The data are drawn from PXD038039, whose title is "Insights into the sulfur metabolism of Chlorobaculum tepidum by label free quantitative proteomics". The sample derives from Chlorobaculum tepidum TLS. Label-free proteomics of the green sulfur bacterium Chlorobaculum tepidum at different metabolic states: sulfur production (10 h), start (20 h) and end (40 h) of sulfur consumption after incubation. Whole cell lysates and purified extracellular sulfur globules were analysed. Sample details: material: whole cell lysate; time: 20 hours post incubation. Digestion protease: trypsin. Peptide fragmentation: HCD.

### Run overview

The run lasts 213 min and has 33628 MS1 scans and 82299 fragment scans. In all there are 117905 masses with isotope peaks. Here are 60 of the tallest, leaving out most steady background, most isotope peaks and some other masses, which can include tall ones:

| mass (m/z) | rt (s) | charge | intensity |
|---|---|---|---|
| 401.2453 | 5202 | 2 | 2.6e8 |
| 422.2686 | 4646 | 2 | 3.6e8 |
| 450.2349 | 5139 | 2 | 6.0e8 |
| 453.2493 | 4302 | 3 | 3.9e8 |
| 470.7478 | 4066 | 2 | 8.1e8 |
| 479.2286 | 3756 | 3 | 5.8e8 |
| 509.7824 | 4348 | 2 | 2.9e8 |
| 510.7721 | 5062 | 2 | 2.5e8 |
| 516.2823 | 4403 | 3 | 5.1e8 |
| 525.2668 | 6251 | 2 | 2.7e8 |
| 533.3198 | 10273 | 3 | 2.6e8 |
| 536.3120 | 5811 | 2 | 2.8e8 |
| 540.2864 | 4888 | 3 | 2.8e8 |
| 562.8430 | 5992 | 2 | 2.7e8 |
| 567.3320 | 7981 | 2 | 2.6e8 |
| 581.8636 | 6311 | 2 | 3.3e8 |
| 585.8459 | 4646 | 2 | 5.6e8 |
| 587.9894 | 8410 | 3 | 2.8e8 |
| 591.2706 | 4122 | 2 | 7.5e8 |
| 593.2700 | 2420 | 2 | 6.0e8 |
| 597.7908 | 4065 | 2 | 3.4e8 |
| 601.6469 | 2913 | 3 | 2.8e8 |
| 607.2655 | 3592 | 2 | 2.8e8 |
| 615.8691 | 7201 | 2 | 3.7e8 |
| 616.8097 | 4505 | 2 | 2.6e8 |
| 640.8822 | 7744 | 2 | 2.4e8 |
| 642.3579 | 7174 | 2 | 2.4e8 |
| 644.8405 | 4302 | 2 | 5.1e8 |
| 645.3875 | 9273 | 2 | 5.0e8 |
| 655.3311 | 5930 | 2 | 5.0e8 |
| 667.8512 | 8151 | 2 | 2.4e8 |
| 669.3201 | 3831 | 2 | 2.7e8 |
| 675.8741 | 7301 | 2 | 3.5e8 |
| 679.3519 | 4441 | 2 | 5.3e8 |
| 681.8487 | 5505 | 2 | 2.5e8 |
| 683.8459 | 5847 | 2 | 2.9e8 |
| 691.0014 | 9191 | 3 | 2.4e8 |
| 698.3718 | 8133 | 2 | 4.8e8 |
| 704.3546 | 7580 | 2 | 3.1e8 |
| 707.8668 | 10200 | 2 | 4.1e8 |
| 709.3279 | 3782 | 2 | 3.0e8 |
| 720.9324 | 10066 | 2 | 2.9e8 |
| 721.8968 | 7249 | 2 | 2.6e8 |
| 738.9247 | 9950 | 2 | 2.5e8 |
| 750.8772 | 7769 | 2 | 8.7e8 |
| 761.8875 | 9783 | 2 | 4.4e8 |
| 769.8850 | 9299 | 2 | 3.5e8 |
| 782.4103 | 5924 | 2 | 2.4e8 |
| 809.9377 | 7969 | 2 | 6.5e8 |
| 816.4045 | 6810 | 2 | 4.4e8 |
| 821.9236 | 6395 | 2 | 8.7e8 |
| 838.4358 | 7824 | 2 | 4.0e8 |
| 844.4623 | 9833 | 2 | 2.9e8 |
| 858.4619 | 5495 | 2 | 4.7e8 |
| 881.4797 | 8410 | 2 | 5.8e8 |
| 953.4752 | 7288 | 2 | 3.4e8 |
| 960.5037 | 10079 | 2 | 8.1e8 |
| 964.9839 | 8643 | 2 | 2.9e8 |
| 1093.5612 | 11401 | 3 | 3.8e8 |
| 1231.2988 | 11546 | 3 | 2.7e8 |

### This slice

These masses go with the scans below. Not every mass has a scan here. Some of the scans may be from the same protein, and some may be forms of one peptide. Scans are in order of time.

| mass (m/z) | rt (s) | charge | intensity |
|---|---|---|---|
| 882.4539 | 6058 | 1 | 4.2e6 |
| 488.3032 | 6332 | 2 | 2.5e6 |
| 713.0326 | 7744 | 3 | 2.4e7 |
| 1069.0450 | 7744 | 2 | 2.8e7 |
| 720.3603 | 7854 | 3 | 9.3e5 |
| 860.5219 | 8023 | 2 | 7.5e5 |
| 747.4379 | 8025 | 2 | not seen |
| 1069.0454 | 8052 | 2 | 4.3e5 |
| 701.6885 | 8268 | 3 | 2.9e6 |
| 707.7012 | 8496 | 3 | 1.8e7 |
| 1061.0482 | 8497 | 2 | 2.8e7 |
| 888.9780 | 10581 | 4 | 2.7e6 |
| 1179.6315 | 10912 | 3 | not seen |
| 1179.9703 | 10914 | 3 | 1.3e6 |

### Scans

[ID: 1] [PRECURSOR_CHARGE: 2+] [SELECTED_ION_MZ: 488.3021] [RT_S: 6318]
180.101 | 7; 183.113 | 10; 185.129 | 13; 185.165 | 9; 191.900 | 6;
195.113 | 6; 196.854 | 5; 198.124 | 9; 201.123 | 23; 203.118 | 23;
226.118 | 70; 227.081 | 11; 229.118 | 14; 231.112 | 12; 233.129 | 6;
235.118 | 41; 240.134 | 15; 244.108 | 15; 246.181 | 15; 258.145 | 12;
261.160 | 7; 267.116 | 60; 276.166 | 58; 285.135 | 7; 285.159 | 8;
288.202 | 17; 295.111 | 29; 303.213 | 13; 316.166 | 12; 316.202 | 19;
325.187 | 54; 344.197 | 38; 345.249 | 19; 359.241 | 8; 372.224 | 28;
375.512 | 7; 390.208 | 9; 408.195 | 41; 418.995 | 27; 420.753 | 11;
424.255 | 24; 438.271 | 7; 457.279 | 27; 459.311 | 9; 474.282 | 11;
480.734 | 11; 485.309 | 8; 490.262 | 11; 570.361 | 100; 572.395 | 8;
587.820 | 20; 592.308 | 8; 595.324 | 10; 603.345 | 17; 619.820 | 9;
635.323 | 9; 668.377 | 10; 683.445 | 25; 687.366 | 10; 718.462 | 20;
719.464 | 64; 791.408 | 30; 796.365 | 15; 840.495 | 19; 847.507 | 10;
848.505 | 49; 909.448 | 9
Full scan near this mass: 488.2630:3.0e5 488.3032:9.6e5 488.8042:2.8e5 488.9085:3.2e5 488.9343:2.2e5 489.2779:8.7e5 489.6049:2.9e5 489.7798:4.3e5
Interpretation: KEFLVALR
ID confidence: 90%
From: Glutamate-1-semialdehyde 2,1-aminomutase (hemL, Q8KAQ7)
Marked peaks: 288.202 = y(2); 359.241 = y(3); 718.462 = y(6); 847.507 = y(7); 424.255 = y(7)++; 258.145 = b(2); 240.134 = b(2)-H2O
Probably co-isolated: M[Oxidation]FLPQVVK [z=2] - 246.181 = y(2); 295.111 = b(2); 345.249 = y(3); 408.195 = b(3); 570.361 = y(5); 683.445 = y(6)

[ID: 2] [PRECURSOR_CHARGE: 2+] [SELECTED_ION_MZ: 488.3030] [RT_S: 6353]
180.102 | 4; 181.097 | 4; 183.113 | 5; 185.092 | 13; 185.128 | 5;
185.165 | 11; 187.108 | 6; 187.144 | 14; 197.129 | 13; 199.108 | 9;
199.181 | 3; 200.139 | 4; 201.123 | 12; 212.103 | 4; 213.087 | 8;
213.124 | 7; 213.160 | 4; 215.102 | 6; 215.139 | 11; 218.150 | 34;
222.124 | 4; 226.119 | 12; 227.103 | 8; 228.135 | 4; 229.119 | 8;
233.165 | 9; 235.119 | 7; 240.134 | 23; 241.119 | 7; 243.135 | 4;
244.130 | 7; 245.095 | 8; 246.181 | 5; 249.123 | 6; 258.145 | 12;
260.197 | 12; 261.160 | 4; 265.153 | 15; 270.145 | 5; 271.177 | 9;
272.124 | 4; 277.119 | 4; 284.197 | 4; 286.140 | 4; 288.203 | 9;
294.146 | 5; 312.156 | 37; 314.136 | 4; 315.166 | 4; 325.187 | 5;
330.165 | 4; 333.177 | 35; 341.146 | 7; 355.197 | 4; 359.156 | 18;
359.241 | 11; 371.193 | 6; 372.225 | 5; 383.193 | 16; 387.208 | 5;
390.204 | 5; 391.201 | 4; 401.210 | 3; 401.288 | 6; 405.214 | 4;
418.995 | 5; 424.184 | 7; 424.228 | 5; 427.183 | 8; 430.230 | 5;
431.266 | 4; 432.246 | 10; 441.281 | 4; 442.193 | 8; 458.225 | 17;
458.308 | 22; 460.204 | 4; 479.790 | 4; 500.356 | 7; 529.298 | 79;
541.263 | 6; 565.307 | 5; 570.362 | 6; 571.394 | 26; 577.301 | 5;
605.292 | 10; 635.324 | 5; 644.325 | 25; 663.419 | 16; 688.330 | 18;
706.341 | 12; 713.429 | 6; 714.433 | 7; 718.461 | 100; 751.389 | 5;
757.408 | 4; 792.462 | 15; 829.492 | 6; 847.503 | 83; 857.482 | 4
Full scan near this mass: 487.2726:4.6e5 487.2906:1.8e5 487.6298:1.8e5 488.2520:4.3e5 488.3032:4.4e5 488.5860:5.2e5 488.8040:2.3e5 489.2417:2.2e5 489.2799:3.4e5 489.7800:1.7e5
The same precursor as scan 1. Shared peaks include that scan's b(2), y(2), y(3), y(6) and y(7).
Interpretation: KEFLVALR
ID confidence: 99%
From: Glutamate-1-semialdehyde 2,1-aminomutase (hemL, Q8KAQ7)
Marked peaks: 288.203 = y(2); 359.241 = y(3); 458.308 = y(4); 571.394 = y(5); 718.461 = y(6); 847.503 = y(7); 258.145 = b(2); 405.214 = b(3); 271.177 = y(2)-NH3; 441.281 = y(4)-NH3; 829.492 = y(7)-H2O; 240.134 = b(2)-H2O; 241.119 = b(2)-NH3; 479.790 = precursor-NH3++; 284.197 = int LVA; 390.204 = int EFL; 431.266 = int FLVA
Probably co-isolated: DKDVFTIDPVDAK [z=3] - 218.150 = y(2); 244.130 = b(2); 333.177 = y(3); 359.156 = b(3); 432.246 = y(4); 458.225 = b(4); 529.298 = y(5); 605.292 = b(5); 644.325 = y(6); 706.341 = b(6); 757.408 = y(7)

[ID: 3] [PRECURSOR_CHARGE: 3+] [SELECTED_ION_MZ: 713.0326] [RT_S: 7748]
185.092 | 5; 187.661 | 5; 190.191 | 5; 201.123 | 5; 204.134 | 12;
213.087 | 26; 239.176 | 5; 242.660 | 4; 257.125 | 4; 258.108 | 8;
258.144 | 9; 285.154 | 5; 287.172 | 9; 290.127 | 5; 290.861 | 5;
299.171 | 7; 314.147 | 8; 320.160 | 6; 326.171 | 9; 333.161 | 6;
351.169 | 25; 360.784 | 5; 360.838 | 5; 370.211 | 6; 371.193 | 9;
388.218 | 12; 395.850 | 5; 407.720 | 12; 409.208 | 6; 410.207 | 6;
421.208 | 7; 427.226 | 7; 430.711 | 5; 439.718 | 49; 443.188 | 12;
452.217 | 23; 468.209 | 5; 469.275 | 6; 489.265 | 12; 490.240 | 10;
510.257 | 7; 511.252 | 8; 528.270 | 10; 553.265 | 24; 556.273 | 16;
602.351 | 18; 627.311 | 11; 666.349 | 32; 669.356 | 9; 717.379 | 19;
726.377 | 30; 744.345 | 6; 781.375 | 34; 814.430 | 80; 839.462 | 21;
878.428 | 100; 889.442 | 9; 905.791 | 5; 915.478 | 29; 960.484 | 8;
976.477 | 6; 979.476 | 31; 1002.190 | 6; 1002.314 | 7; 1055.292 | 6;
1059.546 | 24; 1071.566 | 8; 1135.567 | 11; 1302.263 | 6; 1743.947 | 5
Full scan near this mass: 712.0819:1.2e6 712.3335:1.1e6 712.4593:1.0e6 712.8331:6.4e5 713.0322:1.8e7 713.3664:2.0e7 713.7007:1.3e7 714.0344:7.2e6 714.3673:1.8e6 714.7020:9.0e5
Interpretation: VALGGAQELYGVTPDLTTM[Oxidation]GK
ID confidence: 99%
From: Glutamate-1-semialdehyde 2,1-aminomutase (hemL, Q8KAQ7)
Marked peaks: 204.134 = y(2); 351.169 = y(3); 452.217 = y(4); 553.265 = y(5); 666.349 = y(6); 781.375 = y(7); 878.428 = y(8); 439.718 = y(8)++; 979.476 = y(9); 490.240 = y(9)++; 1135.567 = y(11); 469.275 = b(6); 726.377 = b(8); 839.462 = b(9); 1059.546 = b(11); 287.172 = y(3)-CH4SO; 333.161 = y(3)-H2O; 388.218 = y(4)-CH4SO; 489.265 = y(5)-CH4SO; 602.351 = y(6)-CH4SO; 717.379 = y(7)-CH4SO; 814.430 = y(8)-CH4SO; 407.720 = y(8)-CH4SO++; 430.711 = y(8)-H2O++; 915.478 = y(9)-CH4SO; 1071.566 = y(11)-CH4SO; 185.092 = int PD-CO; 201.123 = int VT; 213.087 = int PD; 257.125 = int GAQ; 258.108 = int QE; 258.144 = int GVT; 299.171 = int ALGG; 314.147 = int GGAQ; 320.160 = int YGV; 326.171 = int PDL; 371.193 = int QEL; 421.208 = int YGVT; 528.270 = int PDLTT

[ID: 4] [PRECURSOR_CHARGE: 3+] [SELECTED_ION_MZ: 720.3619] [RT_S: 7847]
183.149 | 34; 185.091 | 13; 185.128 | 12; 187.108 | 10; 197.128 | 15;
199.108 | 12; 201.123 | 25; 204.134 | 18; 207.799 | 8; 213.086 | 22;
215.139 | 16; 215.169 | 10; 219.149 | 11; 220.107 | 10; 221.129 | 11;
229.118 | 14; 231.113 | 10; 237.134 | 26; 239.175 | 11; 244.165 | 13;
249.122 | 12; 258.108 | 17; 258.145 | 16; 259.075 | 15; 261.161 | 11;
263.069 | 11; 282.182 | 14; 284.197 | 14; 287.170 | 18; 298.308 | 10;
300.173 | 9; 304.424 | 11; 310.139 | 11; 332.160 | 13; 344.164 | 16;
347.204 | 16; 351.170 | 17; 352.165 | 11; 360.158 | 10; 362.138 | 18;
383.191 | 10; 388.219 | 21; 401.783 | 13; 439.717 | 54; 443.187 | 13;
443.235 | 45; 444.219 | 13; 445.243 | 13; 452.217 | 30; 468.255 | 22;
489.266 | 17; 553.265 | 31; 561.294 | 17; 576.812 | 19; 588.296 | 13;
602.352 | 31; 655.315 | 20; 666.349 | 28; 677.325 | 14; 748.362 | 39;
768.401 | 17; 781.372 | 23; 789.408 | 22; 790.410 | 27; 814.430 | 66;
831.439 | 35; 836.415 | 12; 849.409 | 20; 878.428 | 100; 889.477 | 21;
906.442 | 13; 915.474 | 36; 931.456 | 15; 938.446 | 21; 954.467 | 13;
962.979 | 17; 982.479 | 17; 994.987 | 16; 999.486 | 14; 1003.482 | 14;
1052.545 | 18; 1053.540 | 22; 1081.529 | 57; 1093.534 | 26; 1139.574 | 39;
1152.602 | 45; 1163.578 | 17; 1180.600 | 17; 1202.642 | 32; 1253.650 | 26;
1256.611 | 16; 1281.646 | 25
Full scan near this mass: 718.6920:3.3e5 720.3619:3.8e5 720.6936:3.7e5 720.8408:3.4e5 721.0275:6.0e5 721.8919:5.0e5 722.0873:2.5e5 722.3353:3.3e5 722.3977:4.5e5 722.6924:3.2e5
Against scan 3, this peptide measures about 21.99 Da heavier. Recurring here: scan 3's y(2), y(3), y(4), y(5), y(6), y(7), y(8) and y(8)++. Shifted by that mass: that scan's b(8) to 748.362, b(11) to 1081.529.
Interpretation: VALGGAQELYGVTPDLTTM[Oxidation]GK plus a sodium ion in place of a proton (+21.982 Da), site not determined
ID confidence: 90%
From: Glutamate-1-semialdehyde 2,1-aminomutase (hemL, Q8KAQ7)
Marked peaks: 204.134 = y(2); 351.170 = y(3); 452.217 = y(4); 553.265 = y(5); 666.349 = y(6); 781.372 = y(7); 878.428 = y(8); 439.717 = y(8)++; 938.446 = y(18)++; 994.987 = y(19)++; 284.197 = b(3); 748.362 = b(8); 1081.529 = b(11); 1180.600 = b(12); 1281.646 = b(13); 187.108 = y(2)-NH3; 287.170 = y(3)-CH4SO; 388.219 = y(4)-CH4SO; 489.266 = y(5)-CH4SO; 602.352 = y(6)-CH4SO; 814.430 = y(8)-CH4SO; 915.474 = y(9)-CH4SO; 906.442 = y(18)-CH4SO++; 962.979 = y(19)-CH4SO++; 1163.578 = b(12)-NH3; 1053.540 = a(11); 1152.602 = a(12); 1253.650 = a(13); 258.145 = int GVT

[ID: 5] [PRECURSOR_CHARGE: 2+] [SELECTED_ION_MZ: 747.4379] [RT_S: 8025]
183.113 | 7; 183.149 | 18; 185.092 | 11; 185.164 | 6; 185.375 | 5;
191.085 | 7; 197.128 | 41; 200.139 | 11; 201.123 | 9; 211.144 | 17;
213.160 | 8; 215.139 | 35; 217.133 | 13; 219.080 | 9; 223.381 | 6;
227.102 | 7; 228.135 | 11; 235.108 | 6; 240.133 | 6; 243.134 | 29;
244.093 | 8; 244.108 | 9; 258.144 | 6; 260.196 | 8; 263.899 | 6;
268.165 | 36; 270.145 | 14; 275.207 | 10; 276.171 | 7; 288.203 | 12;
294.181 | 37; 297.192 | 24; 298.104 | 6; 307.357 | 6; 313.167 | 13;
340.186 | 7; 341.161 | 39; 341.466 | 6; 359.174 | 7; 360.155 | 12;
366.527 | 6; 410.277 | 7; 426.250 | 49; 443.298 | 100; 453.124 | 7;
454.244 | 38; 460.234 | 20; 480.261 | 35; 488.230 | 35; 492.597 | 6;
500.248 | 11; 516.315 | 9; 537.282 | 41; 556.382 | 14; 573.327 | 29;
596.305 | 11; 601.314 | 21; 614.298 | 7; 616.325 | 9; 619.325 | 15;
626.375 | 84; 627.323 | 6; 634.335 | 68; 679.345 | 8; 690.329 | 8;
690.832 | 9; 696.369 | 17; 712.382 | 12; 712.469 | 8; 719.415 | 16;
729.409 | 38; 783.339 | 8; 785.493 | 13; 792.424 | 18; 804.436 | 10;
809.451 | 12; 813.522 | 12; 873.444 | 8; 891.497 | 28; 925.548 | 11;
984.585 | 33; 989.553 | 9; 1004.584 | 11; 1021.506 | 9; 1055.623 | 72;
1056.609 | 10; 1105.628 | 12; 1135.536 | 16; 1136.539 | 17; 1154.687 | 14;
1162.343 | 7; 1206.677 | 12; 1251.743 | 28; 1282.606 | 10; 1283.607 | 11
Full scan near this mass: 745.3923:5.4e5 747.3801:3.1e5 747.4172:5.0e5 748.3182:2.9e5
Interpretation: IEPVAGNTGVIPAKK
ID confidence: 99%
From: Glutamate-1-semialdehyde 2,1-aminomutase (hemL, Q8KAQ7)
Marked peaks: 275.207 = y(2); 443.298 = y(4); 556.382 = y(5); 712.469 = y(7); 813.522 = y(8); 984.585 = y(10); 1055.623 = y(11); 1154.687 = y(12); 1251.743 = y(13); 626.375 = y(13)++; 243.134 = b(2); 340.186 = b(3); 215.139 = a(2); 228.135 = int VAG; 240.133 = int TGV-H2O; 258.144 = int TGV; 268.165 = int PVA; 297.192 = int PAK; 410.277 = int IPAK

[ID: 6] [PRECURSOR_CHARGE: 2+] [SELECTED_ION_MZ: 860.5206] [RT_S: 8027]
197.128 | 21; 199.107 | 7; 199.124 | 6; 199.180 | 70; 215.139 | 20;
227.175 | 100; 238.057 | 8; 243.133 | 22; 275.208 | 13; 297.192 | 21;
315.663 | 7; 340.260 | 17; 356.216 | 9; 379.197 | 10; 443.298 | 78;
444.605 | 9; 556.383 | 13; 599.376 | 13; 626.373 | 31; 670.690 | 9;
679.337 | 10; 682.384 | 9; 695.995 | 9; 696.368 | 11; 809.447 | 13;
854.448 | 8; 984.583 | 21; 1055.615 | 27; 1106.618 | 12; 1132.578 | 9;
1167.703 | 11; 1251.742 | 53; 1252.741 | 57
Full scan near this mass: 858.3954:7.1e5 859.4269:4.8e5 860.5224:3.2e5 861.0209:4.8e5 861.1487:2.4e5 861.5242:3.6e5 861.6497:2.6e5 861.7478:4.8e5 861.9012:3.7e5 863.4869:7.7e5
Relative to scan 5, this peptide measures about 226.17 Da heavier. Shared peaks include scan 5's y(2), y(4), y(5), y(10), y(11), y(13) and y(13)++.
Interpretation: IIIEPVAGNTGVIPAKK
ID confidence: 99%
From: Glutamate-1-semialdehyde 2,1-aminomutase (hemL, Q8KAQ7)
Marked peaks: 275.208 = y(2); 443.298 = y(4); 556.383 = y(5); 984.583 = y(10); 1055.615 = y(11); 1251.742 = y(13); 626.373 = y(13)++; 227.175 = b(2); 340.260 = b(3); 682.384 = y(14)-NH3++; 199.180 = a(2); 197.128 = int PV; 215.139 = int IE-CO; 243.133 = int IE; 297.192 = int PAK; 356.216 = int IIE; 1252.741 = y(13) isotope

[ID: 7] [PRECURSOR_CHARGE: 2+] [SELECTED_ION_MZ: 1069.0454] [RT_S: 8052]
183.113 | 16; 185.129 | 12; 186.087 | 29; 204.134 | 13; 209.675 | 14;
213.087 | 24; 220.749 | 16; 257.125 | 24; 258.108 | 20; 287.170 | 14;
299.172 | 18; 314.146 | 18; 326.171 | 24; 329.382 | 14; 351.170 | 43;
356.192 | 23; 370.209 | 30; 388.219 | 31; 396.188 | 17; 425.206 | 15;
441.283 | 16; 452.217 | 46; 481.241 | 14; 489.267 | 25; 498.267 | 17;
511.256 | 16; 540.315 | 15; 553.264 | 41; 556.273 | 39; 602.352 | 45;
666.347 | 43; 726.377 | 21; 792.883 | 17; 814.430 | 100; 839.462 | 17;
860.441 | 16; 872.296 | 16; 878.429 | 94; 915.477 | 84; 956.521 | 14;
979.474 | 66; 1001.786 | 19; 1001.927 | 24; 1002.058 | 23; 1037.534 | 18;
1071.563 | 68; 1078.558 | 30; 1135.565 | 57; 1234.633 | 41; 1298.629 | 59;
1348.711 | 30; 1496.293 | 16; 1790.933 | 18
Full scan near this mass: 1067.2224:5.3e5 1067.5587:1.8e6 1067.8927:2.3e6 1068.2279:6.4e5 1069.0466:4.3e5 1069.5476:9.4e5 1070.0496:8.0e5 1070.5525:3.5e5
Same neutral mass as scan 3, in a different charge state, but 5 min later. Recurring here: scan 3's y(2), y(3), y(4), y(5), y(6), y(8), y(9) and y(11).
Interpretation: VALGGAQELYGVTPDLTTM[Oxidation]GK
ID confidence: 99%
From: Glutamate-1-semialdehyde 2,1-aminomutase (hemL, Q8KAQ7)
Marked peaks: 204.134 = y(2); 351.170 = y(3); 452.217 = y(4); 553.264 = y(5); 666.347 = y(6); 878.429 = y(8); 979.474 = y(9); 1135.565 = y(11); 1298.629 = y(12); 726.377 = b(8); 839.462 = b(9); 287.170 = y(3)-CH4SO; 388.219 = y(4)-CH4SO; 489.267 = y(5)-CH4SO; 602.352 = y(6)-CH4SO; 814.430 = y(8)-CH4SO; 915.477 = y(9)-CH4SO; 1071.563 = y(11)-CH4SO; 1234.633 = y(12)-CH4SO; 186.087 = int GGA; 257.125 = int GAQ; 299.172 = int ALGG; 314.146 = int GGAQ; 326.171 = int PDL

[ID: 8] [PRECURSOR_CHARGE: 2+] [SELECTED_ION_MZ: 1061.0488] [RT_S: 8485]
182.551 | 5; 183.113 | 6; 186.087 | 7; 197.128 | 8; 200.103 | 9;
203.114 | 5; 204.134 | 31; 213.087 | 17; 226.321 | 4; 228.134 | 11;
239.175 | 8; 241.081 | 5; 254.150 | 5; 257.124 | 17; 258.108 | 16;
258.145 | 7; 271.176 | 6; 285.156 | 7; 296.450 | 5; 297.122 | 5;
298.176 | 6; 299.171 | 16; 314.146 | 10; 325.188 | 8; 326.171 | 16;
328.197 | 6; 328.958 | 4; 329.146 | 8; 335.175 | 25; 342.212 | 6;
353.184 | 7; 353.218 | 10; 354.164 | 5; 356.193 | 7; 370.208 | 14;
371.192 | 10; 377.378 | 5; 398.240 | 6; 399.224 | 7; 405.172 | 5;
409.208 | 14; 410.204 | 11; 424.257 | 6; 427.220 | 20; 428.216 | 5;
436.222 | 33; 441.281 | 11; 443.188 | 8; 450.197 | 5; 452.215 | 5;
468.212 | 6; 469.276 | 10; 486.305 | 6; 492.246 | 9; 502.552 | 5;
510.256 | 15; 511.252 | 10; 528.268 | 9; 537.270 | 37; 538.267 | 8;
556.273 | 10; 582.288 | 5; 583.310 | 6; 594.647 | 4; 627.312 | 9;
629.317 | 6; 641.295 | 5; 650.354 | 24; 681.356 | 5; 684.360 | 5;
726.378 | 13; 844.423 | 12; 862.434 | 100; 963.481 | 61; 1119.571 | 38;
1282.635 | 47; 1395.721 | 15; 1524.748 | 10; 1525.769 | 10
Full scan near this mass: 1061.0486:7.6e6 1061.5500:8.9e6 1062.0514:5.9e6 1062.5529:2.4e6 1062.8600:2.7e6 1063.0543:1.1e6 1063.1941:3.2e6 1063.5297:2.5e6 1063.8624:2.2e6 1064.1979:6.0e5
Relative to scan 3, the neutral mass is about 15.99 Da lighter. The peaks in common include that scan's b(6), b(8) and y(2). Moved by the same mass: scan 3's y(3) to 335.175, y(4) to 436.222, y(5) to 537.270, y(6) to 650.354, y(8) to 862.434.
Interpretation: VALGGAQELYGVTPDLTTMGK
ID confidence: 99%
From: Glutamate-1-semialdehyde 2,1-aminomutase (hemL, Q8KAQ7)
Marked peaks: 204.134 = y(2); 335.175 = y(3); 436.222 = y(4); 537.270 = y(5); 650.354 = y(6); 862.434 = y(8); 963.481 = y(9); 1119.571 = y(11); 1282.635 = y(12); 1395.721 = y(13); 1524.748 = y(14); 398.240 = b(5); 469.276 = b(6); 726.378 = b(8); 844.423 = y(8)-H2O; 441.281 = a(6); 186.087 = int GGA; 200.103 = int AQ; 213.087 = int PD; 228.134 = int LGG; 257.124 = int GAQ; 258.108 = int QE; 258.145 = int GVT; 298.176 = int VTP; 299.171 = int ALGG; 314.146 = int GGAQ; 326.171 = int PDL; 329.146 = int AQE; 353.184 = int QEL-H2O; 371.192 = int QEL; 427.220 = int TPDL; 528.268 = int PDLTT

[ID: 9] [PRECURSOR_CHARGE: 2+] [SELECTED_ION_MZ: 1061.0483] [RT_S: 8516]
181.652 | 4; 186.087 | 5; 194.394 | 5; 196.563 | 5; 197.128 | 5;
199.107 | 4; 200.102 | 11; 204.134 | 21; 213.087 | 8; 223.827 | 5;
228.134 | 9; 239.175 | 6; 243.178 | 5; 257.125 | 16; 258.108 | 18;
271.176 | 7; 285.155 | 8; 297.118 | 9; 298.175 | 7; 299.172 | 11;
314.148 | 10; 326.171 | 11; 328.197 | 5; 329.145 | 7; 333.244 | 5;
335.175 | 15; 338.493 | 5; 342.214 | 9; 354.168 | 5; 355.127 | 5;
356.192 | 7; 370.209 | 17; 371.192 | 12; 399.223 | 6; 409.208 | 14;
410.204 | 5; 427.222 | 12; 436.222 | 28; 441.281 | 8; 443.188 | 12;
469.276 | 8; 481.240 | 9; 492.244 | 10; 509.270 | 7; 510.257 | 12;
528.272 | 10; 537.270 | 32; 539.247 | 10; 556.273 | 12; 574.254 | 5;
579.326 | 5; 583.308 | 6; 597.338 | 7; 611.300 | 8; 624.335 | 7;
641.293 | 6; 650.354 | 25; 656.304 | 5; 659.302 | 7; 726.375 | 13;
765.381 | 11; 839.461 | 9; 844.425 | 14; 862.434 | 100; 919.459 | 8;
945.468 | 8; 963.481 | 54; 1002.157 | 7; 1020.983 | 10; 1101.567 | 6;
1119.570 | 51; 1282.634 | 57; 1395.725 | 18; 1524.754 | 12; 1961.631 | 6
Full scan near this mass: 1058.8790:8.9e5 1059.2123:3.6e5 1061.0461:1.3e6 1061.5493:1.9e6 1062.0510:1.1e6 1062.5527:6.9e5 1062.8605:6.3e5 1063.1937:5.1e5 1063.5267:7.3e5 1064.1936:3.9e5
The same precursor as scan 8. Recurring here: that scan's y(5), y(6), y(8), y(9), y(11), y(12), y(13) and y(14).
Interpretation: VALGGAQELYGVTPDLTTMGK
ID confidence: 99%
From: Glutamate-1-semialdehyde 2,1-aminomutase (hemL, Q8KAQ7)
Marked peaks: 204.134 = y(2); 335.175 = y(3); 436.222 = y(4); 537.270 = y(5); 650.354 = y(6); 765.381 = y(7); 862.434 = y(8); 963.481 = y(9); 1119.570 = y(11); 1282.634 = y(12); 1395.725 = y(13); 1524.754 = y(14); 919.459 = y(18)++; 469.276 = b(6); 597.338 = b(7); 726.375 = b(8); 839.461 = b(9); 844.425 = y(8)-H2O; 945.468 = y(9)-H2O; 1101.567 = y(11)-H2O; 579.326 = b(7)-H2O; 441.281 = a(6); 186.087 = int GGA; 199.107 = int TP; 200.102 = int AQ; 213.087 = int PD; 228.134 = int LGG; 257.125 = int GAQ; 258.108 = int QE; 298.175 = int VTP; 299.172 = int ALGG; 314.148 = int GGAQ; 326.171 = int PDL; 329.145 = int AQE; 371.192 = int QEL; 659.302 = int PDLTTM

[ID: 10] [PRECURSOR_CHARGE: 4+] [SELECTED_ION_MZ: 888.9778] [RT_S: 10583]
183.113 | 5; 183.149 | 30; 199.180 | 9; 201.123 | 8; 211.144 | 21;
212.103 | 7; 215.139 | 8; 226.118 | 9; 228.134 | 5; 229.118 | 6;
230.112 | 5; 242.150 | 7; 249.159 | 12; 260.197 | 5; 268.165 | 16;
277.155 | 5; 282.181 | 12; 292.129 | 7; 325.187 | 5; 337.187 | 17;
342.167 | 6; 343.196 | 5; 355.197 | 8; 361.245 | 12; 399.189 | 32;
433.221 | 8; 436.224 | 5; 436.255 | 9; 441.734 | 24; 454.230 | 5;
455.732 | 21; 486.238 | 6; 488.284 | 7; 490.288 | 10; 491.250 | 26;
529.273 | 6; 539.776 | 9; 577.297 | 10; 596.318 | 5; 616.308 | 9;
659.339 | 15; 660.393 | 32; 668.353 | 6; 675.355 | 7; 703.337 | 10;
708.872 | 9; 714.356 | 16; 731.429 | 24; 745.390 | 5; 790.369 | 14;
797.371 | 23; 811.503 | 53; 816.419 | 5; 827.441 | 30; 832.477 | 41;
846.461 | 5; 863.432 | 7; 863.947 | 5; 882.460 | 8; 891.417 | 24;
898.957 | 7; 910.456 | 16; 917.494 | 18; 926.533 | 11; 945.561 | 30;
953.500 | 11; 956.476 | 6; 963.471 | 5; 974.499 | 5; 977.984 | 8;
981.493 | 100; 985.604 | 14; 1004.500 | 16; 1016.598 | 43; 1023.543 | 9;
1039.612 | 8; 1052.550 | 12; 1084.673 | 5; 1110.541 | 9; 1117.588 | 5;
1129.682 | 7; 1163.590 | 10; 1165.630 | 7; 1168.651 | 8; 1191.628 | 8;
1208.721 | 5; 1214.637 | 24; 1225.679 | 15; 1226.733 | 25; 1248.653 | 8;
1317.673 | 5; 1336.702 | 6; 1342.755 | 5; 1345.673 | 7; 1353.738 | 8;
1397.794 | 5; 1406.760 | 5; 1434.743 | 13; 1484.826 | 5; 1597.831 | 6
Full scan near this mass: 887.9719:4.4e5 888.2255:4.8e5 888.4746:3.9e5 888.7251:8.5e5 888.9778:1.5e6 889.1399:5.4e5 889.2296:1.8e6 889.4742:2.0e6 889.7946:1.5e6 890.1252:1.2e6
Interpretation: RHIM[Oxidation]ENIAPLGSVYQAGTLSGNPLALTAGLETLK with an M+1 precursor
ID confidence: 98%
From: Glutamate-1-semialdehyde 2,1-aminomutase (hemL, Q8KAQ7)
Marked peaks: 260.197 = y(2); 361.245 = y(3); 490.288 = y(4); 660.393 = y(6); 731.429 = y(7); 832.477 = y(8); 945.561 = y(9); 1016.598 = y(10); 1129.682 = y(11); 1226.733 = y(12); 1397.794 = y(14); 1484.826 = y(15); 342.167 = b(5)++; 797.371 = b(6); 399.189 = b(6)++; 910.456 = b(7); 455.732 = b(7)++; 981.493 = b(8); 491.250 = b(8)++; 539.776 = b(9)++; 1191.628 = b(10); 596.318 = b(10)++; 1248.653 = b(11); 1434.743 = b(13); 863.432 = b(15)++; 898.957 = b(16)++; 977.984 = b(18)++; 1163.590 = b(22)++; 1208.721 = y(12)-H2O; 846.461 = b(7)-CH4SO; 917.494 = b(8)-CH4SO; 1317.673 = b(12)-H2O; 659.339 = b(12)-H2O++; 708.872 = b(13)-H2O++; 882.460 = a(7); 953.500 = a(8); 1406.760 = a(13); 183.113 = int LS-H2O; 183.149 = int PL-CO; 201.123 = int LS; 211.144 = int PL; 212.103 = int NP; 215.139 = int TL; 228.134 = int NI; 230.112 = int AGT; 242.150 = int AGL; 268.165 = int PLG; 282.181 = int IAP; 292.129 = int YQ; 325.187 = int NPL; 343.196 = int AGTL; 355.197 = int PLGS

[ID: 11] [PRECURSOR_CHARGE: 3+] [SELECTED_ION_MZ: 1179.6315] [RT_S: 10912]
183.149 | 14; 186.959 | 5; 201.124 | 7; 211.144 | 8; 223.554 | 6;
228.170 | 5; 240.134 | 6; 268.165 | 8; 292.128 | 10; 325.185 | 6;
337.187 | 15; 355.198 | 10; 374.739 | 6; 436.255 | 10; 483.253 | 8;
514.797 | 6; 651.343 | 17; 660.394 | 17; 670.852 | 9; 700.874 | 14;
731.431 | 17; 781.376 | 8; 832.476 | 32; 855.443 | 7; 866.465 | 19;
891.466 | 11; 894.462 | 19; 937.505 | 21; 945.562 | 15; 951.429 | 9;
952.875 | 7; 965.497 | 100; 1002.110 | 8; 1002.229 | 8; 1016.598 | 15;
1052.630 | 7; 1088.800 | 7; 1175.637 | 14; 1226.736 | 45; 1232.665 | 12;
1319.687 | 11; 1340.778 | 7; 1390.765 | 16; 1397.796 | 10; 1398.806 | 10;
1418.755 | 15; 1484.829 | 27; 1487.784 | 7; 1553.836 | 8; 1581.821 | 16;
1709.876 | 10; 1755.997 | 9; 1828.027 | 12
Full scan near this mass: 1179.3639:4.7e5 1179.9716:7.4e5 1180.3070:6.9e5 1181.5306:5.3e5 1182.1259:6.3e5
Interpretation: RHIMENIAPLGSVYQAGTLSGNPLALTAGLETLK with an M+1 precursor
ID confidence: 95%
From: Glutamate-1-semialdehyde 2,1-aminomutase (hemL, Q8KAQ7)
Marked peaks: 660.394 = y(6); 731.431 = y(7); 832.476 = y(8); 945.562 = y(9); 1016.598 = y(10); 1226.736 = y(12); 1340.778 = y(13); 1397.796 = y(14); 1484.829 = y(15); 1755.997 = y(18); 781.376 = b(6); 894.462 = b(7); 965.497 = b(8); 483.253 = b(8)++; 1175.637 = b(10); 1232.665 = b(11); 1319.687 = b(12); 1418.755 = b(13); 1581.821 = b(14); 1709.876 = b(15); 855.443 = b(15)++; 651.343 = b(12)-H2O++; 700.874 = b(13)-H2O++; 866.465 = a(7); 937.505 = a(8); 1390.765 = a(13); 183.149 = int PL-CO; 201.124 = int LS; 211.144 = int PL; 268.165 = int PLG; 292.128 = int YQ; 325.185 = int NPL; 355.198 = int PLGS; 1398.806 = y(14) isotope

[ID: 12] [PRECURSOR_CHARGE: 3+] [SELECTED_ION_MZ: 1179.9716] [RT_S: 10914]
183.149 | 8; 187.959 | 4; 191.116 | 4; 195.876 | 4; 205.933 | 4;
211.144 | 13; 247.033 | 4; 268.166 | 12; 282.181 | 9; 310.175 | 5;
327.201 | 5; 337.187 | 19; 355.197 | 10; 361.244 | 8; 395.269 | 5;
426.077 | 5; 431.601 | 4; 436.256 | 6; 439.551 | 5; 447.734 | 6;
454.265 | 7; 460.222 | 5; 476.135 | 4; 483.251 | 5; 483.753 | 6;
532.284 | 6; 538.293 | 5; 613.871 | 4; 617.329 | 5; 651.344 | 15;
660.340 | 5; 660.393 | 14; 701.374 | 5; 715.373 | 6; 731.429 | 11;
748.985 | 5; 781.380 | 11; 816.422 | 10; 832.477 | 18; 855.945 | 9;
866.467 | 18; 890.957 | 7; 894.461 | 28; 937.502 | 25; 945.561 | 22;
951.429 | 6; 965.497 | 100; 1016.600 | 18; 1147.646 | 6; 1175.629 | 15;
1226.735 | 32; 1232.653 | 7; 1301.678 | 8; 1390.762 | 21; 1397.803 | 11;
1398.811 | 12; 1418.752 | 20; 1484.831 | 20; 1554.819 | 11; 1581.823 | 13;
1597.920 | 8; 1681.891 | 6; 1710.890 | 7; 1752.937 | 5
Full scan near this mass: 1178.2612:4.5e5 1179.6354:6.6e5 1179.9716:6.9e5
Interpretation: RHIMENIAPLGSVYQAGTLSGNPLALTAGLETLK with an M+2 precursor
ID confidence: 99%
From: Glutamate-1-semialdehyde 2,1-aminomutase (hemL, Q8KAQ7)
Marked peaks: 361.244 = y(3); 660.393 = y(6); 731.429 = y(7); 832.477 = y(8); 945.561 = y(9); 1016.600 = y(10); 1226.735 = y(12); 613.871 = y(12)++; 1397.803 = y(14); 1484.831 = y(15); 1597.920 = y(16); 538.293 = b(4); 781.380 = b(6); 894.461 = b(7); 447.734 = b(7)++; 965.497 = b(8); 483.251 = b(8)++; 1175.629 = b(10); 1232.653 = b(11); 660.340 = b(12)++; 1418.752 = b(13); 1581.823 = b(14); 890.957 = b(16)++; 1681.891 = y(33)-NH3++; 1301.678 = b(12)-H2O; 651.344 = b(12)-H2O++; 701.374 = b(13)-NH3++; 866.467 = a(7); 937.502 = a(8); 1147.646 = a(10); 1390.762 = a(13); 183.149 = int PL-CO; 211.144 = int PL; 268.166 = int PLG; 282.181 = int IAP; 355.197 = int PLGS; 454.265 = int PLGSV; 617.329 = int PLGSVY; 483.753 = b(8)++ isotope; 1398.811 = y(14) isotope

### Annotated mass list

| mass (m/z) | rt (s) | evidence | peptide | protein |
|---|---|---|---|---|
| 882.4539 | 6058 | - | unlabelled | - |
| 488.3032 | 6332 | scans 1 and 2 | KEFLVALR | hemL |
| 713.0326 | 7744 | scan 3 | VALGGAQELYGVTPDLTTM[Oxidation]GK | hemL |
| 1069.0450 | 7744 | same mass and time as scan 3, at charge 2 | VALGGAQELYGVTPDLTTM[Oxidation]GK | hemL |
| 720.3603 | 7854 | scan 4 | VALGGAQELYGVTPDLTTM[Oxidation]GK plus a sodium ion in place of a proton (+21.982 Da), site not determined | hemL |
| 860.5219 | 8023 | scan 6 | IIIEPVAGNTGVIPAKK | hemL |
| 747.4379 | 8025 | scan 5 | IEPVAGNTGVIPAKK | hemL |
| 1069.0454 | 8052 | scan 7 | VALGGAQELYGVTPDLTTM[Oxidation]GK | hemL |
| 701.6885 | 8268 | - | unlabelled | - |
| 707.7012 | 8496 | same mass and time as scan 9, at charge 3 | VALGGAQELYGVTPDLTTMGK | hemL |
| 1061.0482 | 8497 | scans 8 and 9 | VALGGAQELYGVTPDLTTMGK | hemL |
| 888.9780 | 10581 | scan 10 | RHIM[Oxidation]ENIAPLGSVYQAGTLSGNPLALTAGLETLK with an M+1 precursor | hemL |
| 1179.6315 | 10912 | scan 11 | RHIMENIAPLGSVYQAGTLSGNPLALTAGLETLK with an M+1 precursor | hemL |
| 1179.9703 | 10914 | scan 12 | RHIMENIAPLGSVYQAGTLSGNPLALTAGLETLK with an M+2 precursor | hemL |

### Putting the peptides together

- Scans 1, 2, 3, 4, 5, 6, 7, 8, 9, 10, 11 and 12: 5 peptides of Glutamate-1-semialdehyde 2,1-aminomutase (hemL, Q8KAQ7). These scans cover residues 205-228, 249-269 and 284-317 of its 431 residues.